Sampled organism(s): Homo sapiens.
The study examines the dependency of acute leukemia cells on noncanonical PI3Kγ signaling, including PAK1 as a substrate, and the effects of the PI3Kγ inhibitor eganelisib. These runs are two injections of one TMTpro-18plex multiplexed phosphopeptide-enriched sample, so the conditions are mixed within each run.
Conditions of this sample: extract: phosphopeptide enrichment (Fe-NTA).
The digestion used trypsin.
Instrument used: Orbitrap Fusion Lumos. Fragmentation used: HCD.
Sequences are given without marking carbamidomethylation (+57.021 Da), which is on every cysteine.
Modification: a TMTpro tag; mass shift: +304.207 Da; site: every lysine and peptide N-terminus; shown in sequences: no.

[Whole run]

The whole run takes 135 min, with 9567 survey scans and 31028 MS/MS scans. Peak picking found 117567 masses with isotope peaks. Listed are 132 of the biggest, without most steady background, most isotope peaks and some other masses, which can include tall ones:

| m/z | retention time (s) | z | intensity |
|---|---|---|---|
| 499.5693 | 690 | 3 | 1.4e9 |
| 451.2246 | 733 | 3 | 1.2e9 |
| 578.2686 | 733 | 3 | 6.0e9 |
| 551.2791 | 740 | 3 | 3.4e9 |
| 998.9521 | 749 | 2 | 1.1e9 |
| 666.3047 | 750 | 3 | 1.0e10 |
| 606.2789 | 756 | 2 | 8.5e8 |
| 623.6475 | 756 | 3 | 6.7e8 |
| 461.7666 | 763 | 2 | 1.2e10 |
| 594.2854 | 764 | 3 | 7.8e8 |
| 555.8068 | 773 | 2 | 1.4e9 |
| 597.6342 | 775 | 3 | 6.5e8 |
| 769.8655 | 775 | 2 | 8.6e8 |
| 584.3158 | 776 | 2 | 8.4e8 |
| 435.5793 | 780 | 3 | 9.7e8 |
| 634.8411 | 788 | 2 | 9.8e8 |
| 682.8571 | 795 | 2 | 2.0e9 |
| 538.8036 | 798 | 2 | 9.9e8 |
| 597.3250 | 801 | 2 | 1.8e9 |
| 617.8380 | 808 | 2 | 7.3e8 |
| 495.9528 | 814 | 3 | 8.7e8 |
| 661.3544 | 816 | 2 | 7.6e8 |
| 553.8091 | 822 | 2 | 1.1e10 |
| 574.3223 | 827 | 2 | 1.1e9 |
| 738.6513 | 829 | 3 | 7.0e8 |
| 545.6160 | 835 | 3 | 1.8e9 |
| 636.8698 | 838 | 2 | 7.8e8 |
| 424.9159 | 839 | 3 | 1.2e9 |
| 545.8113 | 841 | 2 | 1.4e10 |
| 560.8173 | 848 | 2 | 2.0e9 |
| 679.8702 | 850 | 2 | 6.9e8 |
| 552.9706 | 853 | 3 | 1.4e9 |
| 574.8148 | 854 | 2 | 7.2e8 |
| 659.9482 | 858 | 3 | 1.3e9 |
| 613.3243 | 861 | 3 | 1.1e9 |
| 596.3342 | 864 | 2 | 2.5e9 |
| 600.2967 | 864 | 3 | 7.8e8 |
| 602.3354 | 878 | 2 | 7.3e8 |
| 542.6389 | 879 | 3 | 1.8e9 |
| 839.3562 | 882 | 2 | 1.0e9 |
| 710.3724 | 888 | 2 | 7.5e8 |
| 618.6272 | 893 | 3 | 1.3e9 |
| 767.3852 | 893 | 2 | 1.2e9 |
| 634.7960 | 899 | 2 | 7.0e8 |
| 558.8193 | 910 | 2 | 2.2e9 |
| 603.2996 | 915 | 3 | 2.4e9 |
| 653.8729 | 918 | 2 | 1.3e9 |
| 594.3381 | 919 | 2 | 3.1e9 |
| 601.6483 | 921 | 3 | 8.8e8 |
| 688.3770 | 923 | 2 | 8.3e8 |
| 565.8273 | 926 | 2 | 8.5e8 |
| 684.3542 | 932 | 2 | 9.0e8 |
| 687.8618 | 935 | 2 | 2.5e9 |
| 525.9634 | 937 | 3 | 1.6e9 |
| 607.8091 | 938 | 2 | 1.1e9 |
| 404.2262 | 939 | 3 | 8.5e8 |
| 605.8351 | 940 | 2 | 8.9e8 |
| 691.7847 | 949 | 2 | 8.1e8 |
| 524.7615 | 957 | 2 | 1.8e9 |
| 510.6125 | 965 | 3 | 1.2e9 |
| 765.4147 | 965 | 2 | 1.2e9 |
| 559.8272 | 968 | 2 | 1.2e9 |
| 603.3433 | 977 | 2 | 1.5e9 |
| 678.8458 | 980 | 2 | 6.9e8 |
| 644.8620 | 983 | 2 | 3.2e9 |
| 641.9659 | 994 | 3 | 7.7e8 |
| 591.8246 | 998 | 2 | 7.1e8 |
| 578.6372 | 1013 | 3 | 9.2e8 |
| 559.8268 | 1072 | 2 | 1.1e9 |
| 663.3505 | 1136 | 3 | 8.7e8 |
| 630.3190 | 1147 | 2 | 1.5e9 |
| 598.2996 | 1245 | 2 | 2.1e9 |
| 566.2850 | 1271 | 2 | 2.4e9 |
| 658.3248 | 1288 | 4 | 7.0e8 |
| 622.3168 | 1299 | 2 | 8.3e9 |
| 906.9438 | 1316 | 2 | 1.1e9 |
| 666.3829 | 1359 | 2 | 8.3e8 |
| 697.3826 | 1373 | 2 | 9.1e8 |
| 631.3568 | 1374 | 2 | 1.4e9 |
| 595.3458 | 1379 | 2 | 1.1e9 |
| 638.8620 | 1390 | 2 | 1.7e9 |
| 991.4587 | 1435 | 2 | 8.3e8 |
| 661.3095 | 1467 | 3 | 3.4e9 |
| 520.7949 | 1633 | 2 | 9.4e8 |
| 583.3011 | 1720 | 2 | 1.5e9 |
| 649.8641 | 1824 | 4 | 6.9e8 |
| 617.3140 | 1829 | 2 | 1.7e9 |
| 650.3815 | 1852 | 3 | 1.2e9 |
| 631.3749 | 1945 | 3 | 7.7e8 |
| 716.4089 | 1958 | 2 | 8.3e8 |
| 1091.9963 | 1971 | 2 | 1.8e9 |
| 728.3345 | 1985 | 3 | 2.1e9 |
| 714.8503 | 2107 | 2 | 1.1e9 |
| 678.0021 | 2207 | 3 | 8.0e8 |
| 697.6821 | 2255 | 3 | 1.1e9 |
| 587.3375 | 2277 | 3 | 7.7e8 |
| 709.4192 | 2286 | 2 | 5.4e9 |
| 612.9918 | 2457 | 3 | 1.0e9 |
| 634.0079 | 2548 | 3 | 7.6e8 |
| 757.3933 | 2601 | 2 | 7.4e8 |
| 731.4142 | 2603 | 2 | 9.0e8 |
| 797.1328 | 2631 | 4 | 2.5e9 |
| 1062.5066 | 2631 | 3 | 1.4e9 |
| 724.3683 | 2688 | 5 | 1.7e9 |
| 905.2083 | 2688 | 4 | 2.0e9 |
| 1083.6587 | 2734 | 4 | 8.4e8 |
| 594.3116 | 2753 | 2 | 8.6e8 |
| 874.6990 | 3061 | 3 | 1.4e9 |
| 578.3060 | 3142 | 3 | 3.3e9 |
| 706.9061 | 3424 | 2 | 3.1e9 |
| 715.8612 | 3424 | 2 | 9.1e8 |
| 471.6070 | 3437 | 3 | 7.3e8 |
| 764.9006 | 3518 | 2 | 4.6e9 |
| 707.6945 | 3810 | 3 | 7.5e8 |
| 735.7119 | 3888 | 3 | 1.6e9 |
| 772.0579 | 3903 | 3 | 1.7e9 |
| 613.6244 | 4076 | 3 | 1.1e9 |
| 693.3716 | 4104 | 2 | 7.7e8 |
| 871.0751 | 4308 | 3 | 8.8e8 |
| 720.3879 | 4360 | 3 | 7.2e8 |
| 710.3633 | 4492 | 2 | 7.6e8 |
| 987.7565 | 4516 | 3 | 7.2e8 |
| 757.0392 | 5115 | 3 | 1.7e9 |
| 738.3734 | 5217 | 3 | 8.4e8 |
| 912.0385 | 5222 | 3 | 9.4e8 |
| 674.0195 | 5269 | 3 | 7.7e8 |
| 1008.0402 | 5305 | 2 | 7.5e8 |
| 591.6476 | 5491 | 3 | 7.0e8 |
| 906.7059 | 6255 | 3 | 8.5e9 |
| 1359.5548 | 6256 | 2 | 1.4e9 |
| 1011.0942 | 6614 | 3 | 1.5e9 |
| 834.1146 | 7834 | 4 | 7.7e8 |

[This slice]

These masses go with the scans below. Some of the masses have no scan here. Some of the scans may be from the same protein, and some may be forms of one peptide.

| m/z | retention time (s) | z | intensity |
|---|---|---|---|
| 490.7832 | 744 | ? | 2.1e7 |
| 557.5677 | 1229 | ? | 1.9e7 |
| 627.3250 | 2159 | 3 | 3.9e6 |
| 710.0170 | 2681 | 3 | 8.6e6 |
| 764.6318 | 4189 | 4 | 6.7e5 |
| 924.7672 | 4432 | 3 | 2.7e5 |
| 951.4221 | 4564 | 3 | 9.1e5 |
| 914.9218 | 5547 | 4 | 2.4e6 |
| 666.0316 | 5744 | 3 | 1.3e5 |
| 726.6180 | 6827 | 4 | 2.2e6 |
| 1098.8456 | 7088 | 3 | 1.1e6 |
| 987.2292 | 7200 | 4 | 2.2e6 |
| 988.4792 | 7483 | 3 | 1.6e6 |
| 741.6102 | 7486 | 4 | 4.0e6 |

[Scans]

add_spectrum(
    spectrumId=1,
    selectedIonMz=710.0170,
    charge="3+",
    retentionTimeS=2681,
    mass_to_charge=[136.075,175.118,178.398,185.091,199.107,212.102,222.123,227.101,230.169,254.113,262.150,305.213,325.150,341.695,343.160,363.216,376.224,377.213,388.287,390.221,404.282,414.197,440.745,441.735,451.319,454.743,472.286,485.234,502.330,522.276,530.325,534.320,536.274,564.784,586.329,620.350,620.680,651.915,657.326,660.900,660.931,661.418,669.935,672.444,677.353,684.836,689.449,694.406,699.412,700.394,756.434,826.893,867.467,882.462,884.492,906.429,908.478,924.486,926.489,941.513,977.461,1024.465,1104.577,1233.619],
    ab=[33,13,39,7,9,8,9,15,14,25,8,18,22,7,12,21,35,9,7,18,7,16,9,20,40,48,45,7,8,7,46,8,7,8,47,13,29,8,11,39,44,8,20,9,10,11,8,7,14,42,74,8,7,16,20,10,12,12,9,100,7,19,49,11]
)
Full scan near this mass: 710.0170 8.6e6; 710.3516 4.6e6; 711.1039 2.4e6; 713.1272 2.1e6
Fragment assignments:
136.075: Y immonium
175.118: y1+
199.107: int PE-CO
212.102: int NP
227.101: int PE
262.150: y2+
305.213: intact tag
341.695: y6-NH3++
472.286: y4+
502.330: a2+
530.325: b2+
586.329: y5+
657.326: y12-NH3++
677.353: parent-H3PO4+++
699.412: y6+
700.394: b4-H3PO4+
756.434: y7+
867.467: y8-NH3+
884.492: y8+
924.486: y9-NH3+
926.489: b6-H3PO4+
941.513: y9+
1024.465: b6+
1104.577: y10+
1233.619: y11+
Sequence: PQTS[+79.9663]PEYGQGINPISR (90%); or PQT[+79.9663]SPEYGQGINPISR (5%)
Protein: Double-stranded RNA-binding protein Staufen homolog 1 (STAU1, O95793)

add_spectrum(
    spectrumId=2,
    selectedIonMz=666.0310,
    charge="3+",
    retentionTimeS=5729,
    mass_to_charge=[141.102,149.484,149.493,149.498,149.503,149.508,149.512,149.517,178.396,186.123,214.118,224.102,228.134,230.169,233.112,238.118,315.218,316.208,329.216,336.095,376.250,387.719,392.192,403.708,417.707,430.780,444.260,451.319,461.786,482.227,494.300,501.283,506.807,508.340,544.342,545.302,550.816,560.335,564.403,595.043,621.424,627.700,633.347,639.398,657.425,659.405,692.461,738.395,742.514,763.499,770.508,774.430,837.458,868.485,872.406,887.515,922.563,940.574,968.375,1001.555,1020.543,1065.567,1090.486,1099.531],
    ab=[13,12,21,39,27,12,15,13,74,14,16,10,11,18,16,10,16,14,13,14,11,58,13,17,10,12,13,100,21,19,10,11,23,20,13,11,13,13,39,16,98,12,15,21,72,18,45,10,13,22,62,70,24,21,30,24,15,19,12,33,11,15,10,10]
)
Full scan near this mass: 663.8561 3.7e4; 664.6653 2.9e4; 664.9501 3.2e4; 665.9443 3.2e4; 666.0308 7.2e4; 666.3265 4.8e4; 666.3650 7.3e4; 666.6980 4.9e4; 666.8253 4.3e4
Fragment assignments:
336.095: int S[+79.9663]PA
376.250: b1+
430.780: y6++
451.319: y1+
544.342: b3-H3PO4+
564.403: y2+
621.424: y3+
657.425: b4-H3PO4+
692.461: y4+
763.499: y5+
770.508: b5-H3PO4+
868.485: b5+
Sequence: AVS[+79.9663]LLTS[+79.9663]PAAGIK (90%); or AVS[+79.9663]LLT[+79.9663]SPAAGIK (5%)
Protein: Nuclear protein MDM1 (MDM1, Q8TC05)

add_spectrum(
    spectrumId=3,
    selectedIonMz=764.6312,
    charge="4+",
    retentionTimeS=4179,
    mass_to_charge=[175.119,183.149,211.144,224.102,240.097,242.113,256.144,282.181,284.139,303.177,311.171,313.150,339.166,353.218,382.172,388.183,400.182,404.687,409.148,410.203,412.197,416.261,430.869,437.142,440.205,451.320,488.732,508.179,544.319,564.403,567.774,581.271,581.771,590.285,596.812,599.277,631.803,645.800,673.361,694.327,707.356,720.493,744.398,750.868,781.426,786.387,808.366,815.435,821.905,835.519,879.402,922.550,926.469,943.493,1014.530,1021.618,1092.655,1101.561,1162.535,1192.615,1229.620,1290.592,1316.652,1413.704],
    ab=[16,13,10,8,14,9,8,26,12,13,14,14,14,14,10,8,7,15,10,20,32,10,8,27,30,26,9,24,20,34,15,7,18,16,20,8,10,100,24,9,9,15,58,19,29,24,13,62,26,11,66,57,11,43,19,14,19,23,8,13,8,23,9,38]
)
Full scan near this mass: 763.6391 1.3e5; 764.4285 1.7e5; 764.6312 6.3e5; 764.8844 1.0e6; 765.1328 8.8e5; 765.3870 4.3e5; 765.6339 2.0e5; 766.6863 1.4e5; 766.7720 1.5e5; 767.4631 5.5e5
Fragment assignments:
175.119: y1+
183.149: int PL-CO
211.144: int PL
224.102: int PSG-H2O
242.113: int PSG
256.144: int PW-CO
282.181: int PLA
284.139: int PW
303.177: y2+
313.150: int APSG
353.218: int PLAA
400.182: int QAAE
404.687: b5++
412.197: int PWQ
416.261: y3+
440.205: b6++
488.732: b7++
544.319: y4+
581.771: b8++
596.812: b9-H3PO4++
645.800: b9++
673.361: y5+
694.327: b10++
707.356: y14++
744.398: y6+
750.868: b11++
781.426: b6-H3PO4+
786.387: b12++
808.366: b5+
815.435: y7+
821.905: b13++
879.402: b6+
926.469: y8-NH3+
943.493: y8+
1014.530: y9+
1101.561: y10+
1162.535: b8+
1192.615: b9-H3PO4+
1229.620: y12+
1290.592: b9+
1316.652: y13+
1413.704: y14+
Sequence: AHS[+79.9663]GAAPWQPLAAPSGASAQAAEQLQR (99%)
Protein: Interleukin-1 receptor-associated kinase 1 (IRAK1, P51617)

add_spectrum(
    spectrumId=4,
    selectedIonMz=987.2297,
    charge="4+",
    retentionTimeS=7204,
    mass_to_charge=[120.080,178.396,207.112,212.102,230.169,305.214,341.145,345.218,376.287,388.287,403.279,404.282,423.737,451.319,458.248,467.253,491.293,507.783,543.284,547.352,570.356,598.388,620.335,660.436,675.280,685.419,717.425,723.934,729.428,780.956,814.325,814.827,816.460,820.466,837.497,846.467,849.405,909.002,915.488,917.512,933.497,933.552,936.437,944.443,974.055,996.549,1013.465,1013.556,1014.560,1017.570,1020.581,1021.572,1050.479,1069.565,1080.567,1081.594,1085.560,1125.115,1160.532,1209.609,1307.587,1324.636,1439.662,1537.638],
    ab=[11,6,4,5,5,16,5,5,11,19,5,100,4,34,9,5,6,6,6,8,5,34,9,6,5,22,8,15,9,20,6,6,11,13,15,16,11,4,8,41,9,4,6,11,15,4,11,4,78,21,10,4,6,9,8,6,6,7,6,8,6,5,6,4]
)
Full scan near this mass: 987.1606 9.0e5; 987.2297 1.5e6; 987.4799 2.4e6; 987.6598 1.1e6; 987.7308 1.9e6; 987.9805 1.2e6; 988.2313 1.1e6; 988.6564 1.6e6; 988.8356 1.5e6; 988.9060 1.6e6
Fragment assignments:
120.080: F immonium
305.214: intact tag
376.287: a1+
404.282: b1+
451.319: y1+
507.783: y6++
547.352: int NK
570.356: b3-H3PO4+
598.388: y2+
660.436: int LNK
685.419: y3+
717.425: b4-H3PO4+
723.934: y7++
780.956: y8++
816.460: y4+
820.466: int CLNK
837.497: y9++
846.467: b5-H3PO4+
909.002: y10-NH3++
917.512: y5+
933.497: b6-H3PO4+
944.443: b5+
974.055: y11++
996.549: y6-H2O+
1013.465: b6-H2O+
1014.560: y6+
1017.570: y12++
1080.567: b7-H3PO4+
1081.594: y13++
1125.115: y14++
1160.532: b7-H2O+
1209.609: b8-H3PO4+
1307.587: b8+
1324.636: b9-H3PO4+
1439.662: b10-H3PO4+
1537.638: b10+
Sequence: VPS[+79.9663]FESFEDDCSQSLCLNKPTMSFK (99%)
Protein: Protein C-ets-2 (ETS2, P15036)

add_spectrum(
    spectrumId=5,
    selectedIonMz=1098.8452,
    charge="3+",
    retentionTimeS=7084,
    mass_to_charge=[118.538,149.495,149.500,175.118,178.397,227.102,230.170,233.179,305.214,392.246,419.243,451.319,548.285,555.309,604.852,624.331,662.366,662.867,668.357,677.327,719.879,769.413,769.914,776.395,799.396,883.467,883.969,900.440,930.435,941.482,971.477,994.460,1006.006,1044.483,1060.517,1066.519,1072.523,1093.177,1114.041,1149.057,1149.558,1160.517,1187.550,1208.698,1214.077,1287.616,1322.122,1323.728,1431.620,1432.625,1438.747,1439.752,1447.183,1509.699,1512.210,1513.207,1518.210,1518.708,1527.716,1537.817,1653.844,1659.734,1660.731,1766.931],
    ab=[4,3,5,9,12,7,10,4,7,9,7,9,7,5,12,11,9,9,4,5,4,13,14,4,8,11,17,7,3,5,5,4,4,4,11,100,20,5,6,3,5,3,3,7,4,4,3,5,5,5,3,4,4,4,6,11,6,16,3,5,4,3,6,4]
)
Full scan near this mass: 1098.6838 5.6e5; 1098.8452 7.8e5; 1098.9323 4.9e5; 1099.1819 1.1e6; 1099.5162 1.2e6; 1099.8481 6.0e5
Fragment assignments:
175.118: y1+
305.214: intact tag
392.246: b1+
419.243: y3+
548.285: y4+
555.309: b2+
604.852: y7++
624.331: b3-H3PO4+
662.366: y8++
662.867: y8++ iso1
677.327: y5+
719.879: y9++
769.413: y10++
769.914: y10++ iso1
776.395: y6+
883.467: y12++
883.969: y12++ iso1
900.440: b5-H3PO4+
971.477: b6-H3PO4+
1093.177: parent-NH3+++
1149.057: y17++
1149.558: y17++ iso1
1187.550: b8-H3PO4+
1208.698: y7+
1323.728: y8+
1431.620: b10-H3PO4+
1432.625: b10-H3PO4+ iso1
1438.747: y9+
1439.752: y9+ iso1
1537.817: y10+
1659.734: b12-H3PO4+
1660.731: b12-H3PO4+ iso1
Sequence: SYS[+79.9663]FEASEEDLDVDDKVEELMR (99%)
Protein: Homeobox-containing protein 1 (HMBOX1, Q6NT76)

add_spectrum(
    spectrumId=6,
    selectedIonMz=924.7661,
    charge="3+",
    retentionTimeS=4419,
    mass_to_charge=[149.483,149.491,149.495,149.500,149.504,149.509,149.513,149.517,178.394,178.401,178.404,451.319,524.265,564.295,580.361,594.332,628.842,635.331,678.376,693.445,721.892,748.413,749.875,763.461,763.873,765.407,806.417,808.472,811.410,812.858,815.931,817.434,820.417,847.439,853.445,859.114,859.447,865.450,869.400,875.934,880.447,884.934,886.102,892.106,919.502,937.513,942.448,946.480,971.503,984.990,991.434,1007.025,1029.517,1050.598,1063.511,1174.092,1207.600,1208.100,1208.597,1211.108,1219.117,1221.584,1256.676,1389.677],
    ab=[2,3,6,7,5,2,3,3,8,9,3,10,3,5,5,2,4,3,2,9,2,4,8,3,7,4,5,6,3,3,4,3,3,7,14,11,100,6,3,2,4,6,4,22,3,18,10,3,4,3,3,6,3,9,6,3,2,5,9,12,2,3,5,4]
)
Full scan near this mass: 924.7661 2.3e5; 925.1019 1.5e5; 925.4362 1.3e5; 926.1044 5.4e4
Fragment assignments:
451.319: y1+
564.295: b3+
580.361: y2+
594.332: y7++
628.842: y8-H3PO4++
635.331: b4+
678.376: y9-H3PO4++
693.445: y3+
721.892: y10-H3PO4++
748.413: b5+
765.407: y11-H3PO4++
808.472: y4+
812.858: b13-H3PO4++
815.931: y12-H3PO4++
817.434: b6-H3PO4+
869.400: b14-H3PO4++
880.447: y13-H3PO4++
892.106: parent-H3PO4+++
919.502: y5-H2O+
937.513: y5+
946.480: b7-H3PO4+
991.434: b16-H3PO4++
1050.598: y6+
1221.584: b10-H3PO4+
1256.676: y8-H3PO4+
Sequence: GSDALS[+79.9663]ETSSVS[+79.9663]HIEDLEK (98%)
Protein: Pyridoxal-dependent decarboxylase domain-containing protein 1 (PDXDC1, Q6P996)

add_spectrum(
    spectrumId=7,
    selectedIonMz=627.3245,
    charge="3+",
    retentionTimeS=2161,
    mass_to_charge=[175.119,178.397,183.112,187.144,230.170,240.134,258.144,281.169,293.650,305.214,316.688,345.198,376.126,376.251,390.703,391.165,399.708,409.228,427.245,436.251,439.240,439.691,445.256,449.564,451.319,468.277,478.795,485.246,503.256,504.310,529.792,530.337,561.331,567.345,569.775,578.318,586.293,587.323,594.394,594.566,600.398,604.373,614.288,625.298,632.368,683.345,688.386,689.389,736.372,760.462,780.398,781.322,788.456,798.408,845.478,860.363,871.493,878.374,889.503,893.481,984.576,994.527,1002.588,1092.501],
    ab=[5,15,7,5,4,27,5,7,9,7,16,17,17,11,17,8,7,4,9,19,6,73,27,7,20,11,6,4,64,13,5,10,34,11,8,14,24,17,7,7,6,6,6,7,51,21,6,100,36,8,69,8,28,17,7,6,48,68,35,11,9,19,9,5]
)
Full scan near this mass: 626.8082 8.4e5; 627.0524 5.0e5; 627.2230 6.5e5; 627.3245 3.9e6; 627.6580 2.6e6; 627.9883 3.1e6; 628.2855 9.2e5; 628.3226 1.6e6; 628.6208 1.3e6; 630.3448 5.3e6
Fragment assignments:
175.119: y1+
240.134: int GVT-H2O
258.144: int GVT
293.650: y6-H3PO4++
305.214: intact tag
376.126: int PPT[+79.9663]
376.251: b1+
390.703: y8-H3PO4++
391.165: y7++
439.691: y8++
485.246: y5-H2O+
503.256: y5+
504.310: b2+
561.331: b3+
586.293: y6-H3PO4+
604.373: a4+
632.368: b4+
683.345: y7-H3PO4+
689.389: b5+
760.462: a6+
780.398: y8-H3PO4+
781.322: y7+
788.456: b6+
860.363: y8-H2O+
871.493: b7-H2O+
878.374: y8+
889.503: b7+
893.481: y9-H3PO4+
984.576: b8-H2O+
994.527: y10-H3PO4+
1002.588: b8+
1092.501: y10+
Sequence: AQGAGVTLPPT[+79.9663]PSGSR (95%)
Protein: Pyridoxal-dependent decarboxylase domain-containing protein 1 (PDXDC1, Q6P996)

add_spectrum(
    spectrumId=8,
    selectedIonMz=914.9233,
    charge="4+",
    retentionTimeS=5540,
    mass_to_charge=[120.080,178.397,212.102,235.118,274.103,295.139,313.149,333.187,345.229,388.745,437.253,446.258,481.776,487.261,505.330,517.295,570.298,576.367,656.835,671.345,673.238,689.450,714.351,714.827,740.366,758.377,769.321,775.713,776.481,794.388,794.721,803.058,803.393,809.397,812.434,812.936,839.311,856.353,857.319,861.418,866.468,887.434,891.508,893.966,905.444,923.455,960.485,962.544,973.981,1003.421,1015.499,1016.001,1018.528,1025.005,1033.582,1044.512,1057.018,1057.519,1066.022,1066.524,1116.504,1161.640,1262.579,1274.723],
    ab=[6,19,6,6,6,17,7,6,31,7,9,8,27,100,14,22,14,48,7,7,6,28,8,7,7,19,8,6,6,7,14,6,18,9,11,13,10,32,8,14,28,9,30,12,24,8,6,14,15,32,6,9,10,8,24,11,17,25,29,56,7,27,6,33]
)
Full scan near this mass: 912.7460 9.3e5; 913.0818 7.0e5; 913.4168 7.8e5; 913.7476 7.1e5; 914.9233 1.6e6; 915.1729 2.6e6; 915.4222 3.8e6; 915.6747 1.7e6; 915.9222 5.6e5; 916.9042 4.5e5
Fragment assignments:
120.080: F immonium
212.102: int PGG
235.118: int PH
274.103: int SDA
313.149: int PGGT
333.187: y3+
487.261: y5+
505.330: b2+
570.298: y6-H3PO4+
576.367: b3+
671.345: y7-H3PO4+
673.238: int PHDYC
689.450: b4+
714.827: y14++
758.377: y8-H3PO4+
769.321: y7+
776.481: b5+
812.434: b13++
812.936: b13++ iso1
856.353: y8+
891.508: b6+
893.966: b14++
905.444: y9-H3PO4+
962.544: b7+
973.981: b15++
1003.421: y9+
1015.499: b16-H2O++
1016.001: b16-H2O++ iso1
1018.528: y10-H3PO4+
1033.582: b8+
1066.022: b17-H3PO4++
1066.524: b17-H3PO4++ iso1
1116.504: y10+
1161.640: b9+
1262.579: b21-NH3++
1274.723: b10+
Sequence: TVAISDAAQLPHDYCTT[+79.9663]PGGTLFSTT[+79.9663]PGGTR (60%); or TVAISDAAQLPHDYCT[+79.9663]TPGGTLFSTT[+79.9663]PGGTR (35%)
Protein: Eukaryotic translation initiation factor 4E-binding protein 2 (EIF4EBP2, Q13542)

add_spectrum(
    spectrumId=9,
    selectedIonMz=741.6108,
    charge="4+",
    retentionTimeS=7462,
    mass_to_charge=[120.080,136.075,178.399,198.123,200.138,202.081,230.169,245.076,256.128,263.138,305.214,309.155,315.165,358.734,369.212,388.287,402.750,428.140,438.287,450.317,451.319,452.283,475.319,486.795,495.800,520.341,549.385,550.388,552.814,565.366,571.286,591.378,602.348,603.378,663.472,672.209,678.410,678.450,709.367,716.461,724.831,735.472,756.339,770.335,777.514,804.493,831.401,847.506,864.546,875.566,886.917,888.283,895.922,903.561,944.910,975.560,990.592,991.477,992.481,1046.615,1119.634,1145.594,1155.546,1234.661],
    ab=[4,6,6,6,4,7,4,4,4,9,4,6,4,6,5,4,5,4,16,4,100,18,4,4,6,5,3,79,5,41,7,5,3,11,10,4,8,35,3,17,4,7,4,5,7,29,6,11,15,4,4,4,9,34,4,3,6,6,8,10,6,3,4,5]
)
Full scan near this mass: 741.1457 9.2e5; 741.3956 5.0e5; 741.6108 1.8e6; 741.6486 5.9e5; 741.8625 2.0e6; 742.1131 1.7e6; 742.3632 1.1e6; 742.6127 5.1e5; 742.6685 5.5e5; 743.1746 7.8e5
Fragment assignments:
120.080: F immonium
202.081: int SN
245.076: int ED
305.214: intact tag
315.165: int ISN
451.319: y1+
452.283: b1+
550.388: y2+
565.366: b2+
602.348: y8-H2O++
663.472: y3+
678.450: b3+
735.472: b4+
777.514: y4+
804.493: b5-H3PO4+
864.546: y5+
903.561: b6-H3PO4+
990.592: b7-H3PO4+
1119.634: b8-H3PO4+
1234.661: b9-H3PO4+
Sequence: FIIGS[+79.9663]VSEDNS[+79.9663]EDEISNLVK (95%)
Protein: Acetyl-CoA carboxylase 1 (ACACA, Q13085)

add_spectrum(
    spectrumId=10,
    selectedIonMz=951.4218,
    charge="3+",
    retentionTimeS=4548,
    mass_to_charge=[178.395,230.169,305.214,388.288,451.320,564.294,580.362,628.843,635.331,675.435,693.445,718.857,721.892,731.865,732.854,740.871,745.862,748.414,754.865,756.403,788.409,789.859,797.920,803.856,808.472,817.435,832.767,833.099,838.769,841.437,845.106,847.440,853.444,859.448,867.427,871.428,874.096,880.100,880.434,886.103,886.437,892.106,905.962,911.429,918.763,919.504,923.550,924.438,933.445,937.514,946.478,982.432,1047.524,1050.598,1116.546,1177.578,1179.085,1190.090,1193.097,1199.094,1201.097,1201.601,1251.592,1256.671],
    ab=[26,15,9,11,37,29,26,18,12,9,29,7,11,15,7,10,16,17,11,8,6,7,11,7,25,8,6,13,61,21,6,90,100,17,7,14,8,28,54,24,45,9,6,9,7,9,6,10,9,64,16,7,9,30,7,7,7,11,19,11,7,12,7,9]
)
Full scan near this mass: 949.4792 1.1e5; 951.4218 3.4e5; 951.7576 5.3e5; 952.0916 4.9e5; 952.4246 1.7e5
Compared with scan 6, the neutral mass is about 79.97 Da heavier. Recurring here: scan 6's b4+, b5+, y1+, y2+, y3+, y4+, y5+ and y6+.
Fragment assignments:
305.214: intact tag
451.320: y1+
564.294: b3+
580.362: y2+
628.843: y8-H3PO4++
635.331: b4+
675.435: y3-H2O+
693.445: y3+
718.857: y9-NH3++
721.892: y10-H3PO4++
748.414: b5+
808.472: y4+
817.435: b6-H3PO4+
918.763: parent-H3PO4+++
919.504: y5-H2O+
937.514: y5+
946.478: b7-H3PO4+
1047.524: b8-H3PO4+
1050.598: y6+
1256.671: y8-H3PO4+
Sequence: GSDALS[+79.9663]ETS[+79.9663]SVS[+79.9663]HIEDLEK (75%); or GSDALSET[+79.9663]S[+79.9663]SVS[+79.9663]HIEDLEK (5%); or GSDALS[+79.9663]ETSS[+79.9663]VS[+79.9663]HIEDLEK (5%)
Protein: Pyridoxal-dependent decarboxylase domain-containing protein 1 (PDXDC1, Q6P996)

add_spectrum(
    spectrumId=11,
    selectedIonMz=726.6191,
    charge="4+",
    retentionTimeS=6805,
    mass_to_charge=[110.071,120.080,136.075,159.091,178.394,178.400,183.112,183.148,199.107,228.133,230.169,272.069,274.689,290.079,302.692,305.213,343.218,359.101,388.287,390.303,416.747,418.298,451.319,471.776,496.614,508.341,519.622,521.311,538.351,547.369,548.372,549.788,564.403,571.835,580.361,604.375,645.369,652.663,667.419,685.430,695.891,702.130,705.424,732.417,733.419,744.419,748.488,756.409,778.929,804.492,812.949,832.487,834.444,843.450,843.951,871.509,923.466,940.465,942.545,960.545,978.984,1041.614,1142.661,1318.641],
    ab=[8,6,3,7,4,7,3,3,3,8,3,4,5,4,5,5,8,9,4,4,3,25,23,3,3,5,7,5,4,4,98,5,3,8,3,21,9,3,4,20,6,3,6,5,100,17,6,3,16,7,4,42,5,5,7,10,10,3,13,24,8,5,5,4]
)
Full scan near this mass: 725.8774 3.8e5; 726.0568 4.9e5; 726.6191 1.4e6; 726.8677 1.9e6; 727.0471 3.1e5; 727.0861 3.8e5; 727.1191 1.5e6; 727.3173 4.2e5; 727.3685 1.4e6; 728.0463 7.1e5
Fragment assignments:
110.071: H immonium
120.080: F immonium
159.091: W immonium
199.107: int PT
228.133: int VQ
272.069: int CE-H2O
274.689: y2++
290.079: int CE
305.213: intact tag
343.218: y3++
390.303: a1+
418.298: b1+
451.319: y1+
471.776: y5++
496.614: y10+++
521.311: y6++
548.372: y2+
571.835: y7++
604.375: b2+
645.369: y8++
667.419: y3-H2O+
685.430: y3+
695.891: y9++
705.424: a3+
733.419: b3+
744.419: y10++
778.929: y11-H3PO4++
804.492: a4+
832.487: b4+
843.450: y12-H3PO4++
843.951: y12-H3PO4++ iso1
871.509: y4+
923.466: y13-H3PO4++
942.545: y5+
960.545: b5+
1041.614: y6+
1142.661: y7+
1318.641: b8-H3PO4+
Sequence: LWEVQCES[+79.9663]PTFTVAWHPK (99%)
Protein: THO complex subunit 3 (THOC3, Q96J01)

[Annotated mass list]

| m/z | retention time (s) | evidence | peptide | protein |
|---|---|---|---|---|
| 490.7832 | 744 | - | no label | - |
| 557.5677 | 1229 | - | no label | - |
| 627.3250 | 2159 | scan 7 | AQGAGVTLPPT[+79.9663]PSGSR | PDXDC1 |
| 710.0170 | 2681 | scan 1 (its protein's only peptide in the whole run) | PQTS[+79.9663]PEYGQGINPISR (site uncertain) | STAU1 (rests on one peptide) |
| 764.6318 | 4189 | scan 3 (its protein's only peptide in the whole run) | AHS[+79.9663]GAAPWQPLAAPSGASAQAAEQLQR | IRAK1 (rests on one peptide) |
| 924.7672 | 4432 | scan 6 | GSDALS[+79.9663]ETSSVS[+79.9663]HIEDLEK | PDXDC1 |
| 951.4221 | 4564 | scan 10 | GSDALS[+79.9663]ETS[+79.9663]SVS[+79.9663]HIEDLEK (site uncertain) | PDXDC1 |
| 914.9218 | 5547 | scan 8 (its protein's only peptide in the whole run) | TVAISDAAQLPHDYCTT[+79.9663]PGGTLFSTT[+79.9663]PGGTR (site uncertain) | EIF4EBP2 (rests on one peptide) |
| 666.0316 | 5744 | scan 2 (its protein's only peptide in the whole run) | AVS[+79.9663]LLTS[+79.9663]PAAGIK (site uncertain) | MDM1 (rests on one peptide) |
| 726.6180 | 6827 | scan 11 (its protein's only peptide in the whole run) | LWEVQCES[+79.9663]PTFTVAWHPK | THOC3 (rests on one peptide) |
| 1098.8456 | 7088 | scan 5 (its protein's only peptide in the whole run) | SYS[+79.9663]FEASEEDLDVDDKVEELMR | HMBOX1 (rests on one peptide) |
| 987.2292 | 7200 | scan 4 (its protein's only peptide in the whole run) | VPS[+79.9663]FESFEDDCSQSLCLNKPTMSFK | ETS2 (rests on one peptide) |
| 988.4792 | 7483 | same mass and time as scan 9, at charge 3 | FIIGS[+79.9663]VSEDNS[+79.9663]EDEISNLVK | ACACA |
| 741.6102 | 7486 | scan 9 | FIIGS[+79.9663]VSEDNS[+79.9663]EDEISNLVK | ACACA |

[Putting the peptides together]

- Scans 6, 7 and 10: 2 peptides of Pyridoxal-dependent decarboxylase domain-containing protein 1 (PDXDC1, Q6P996). These scans cover residues 681-696 and 713-731 of its 788 residues.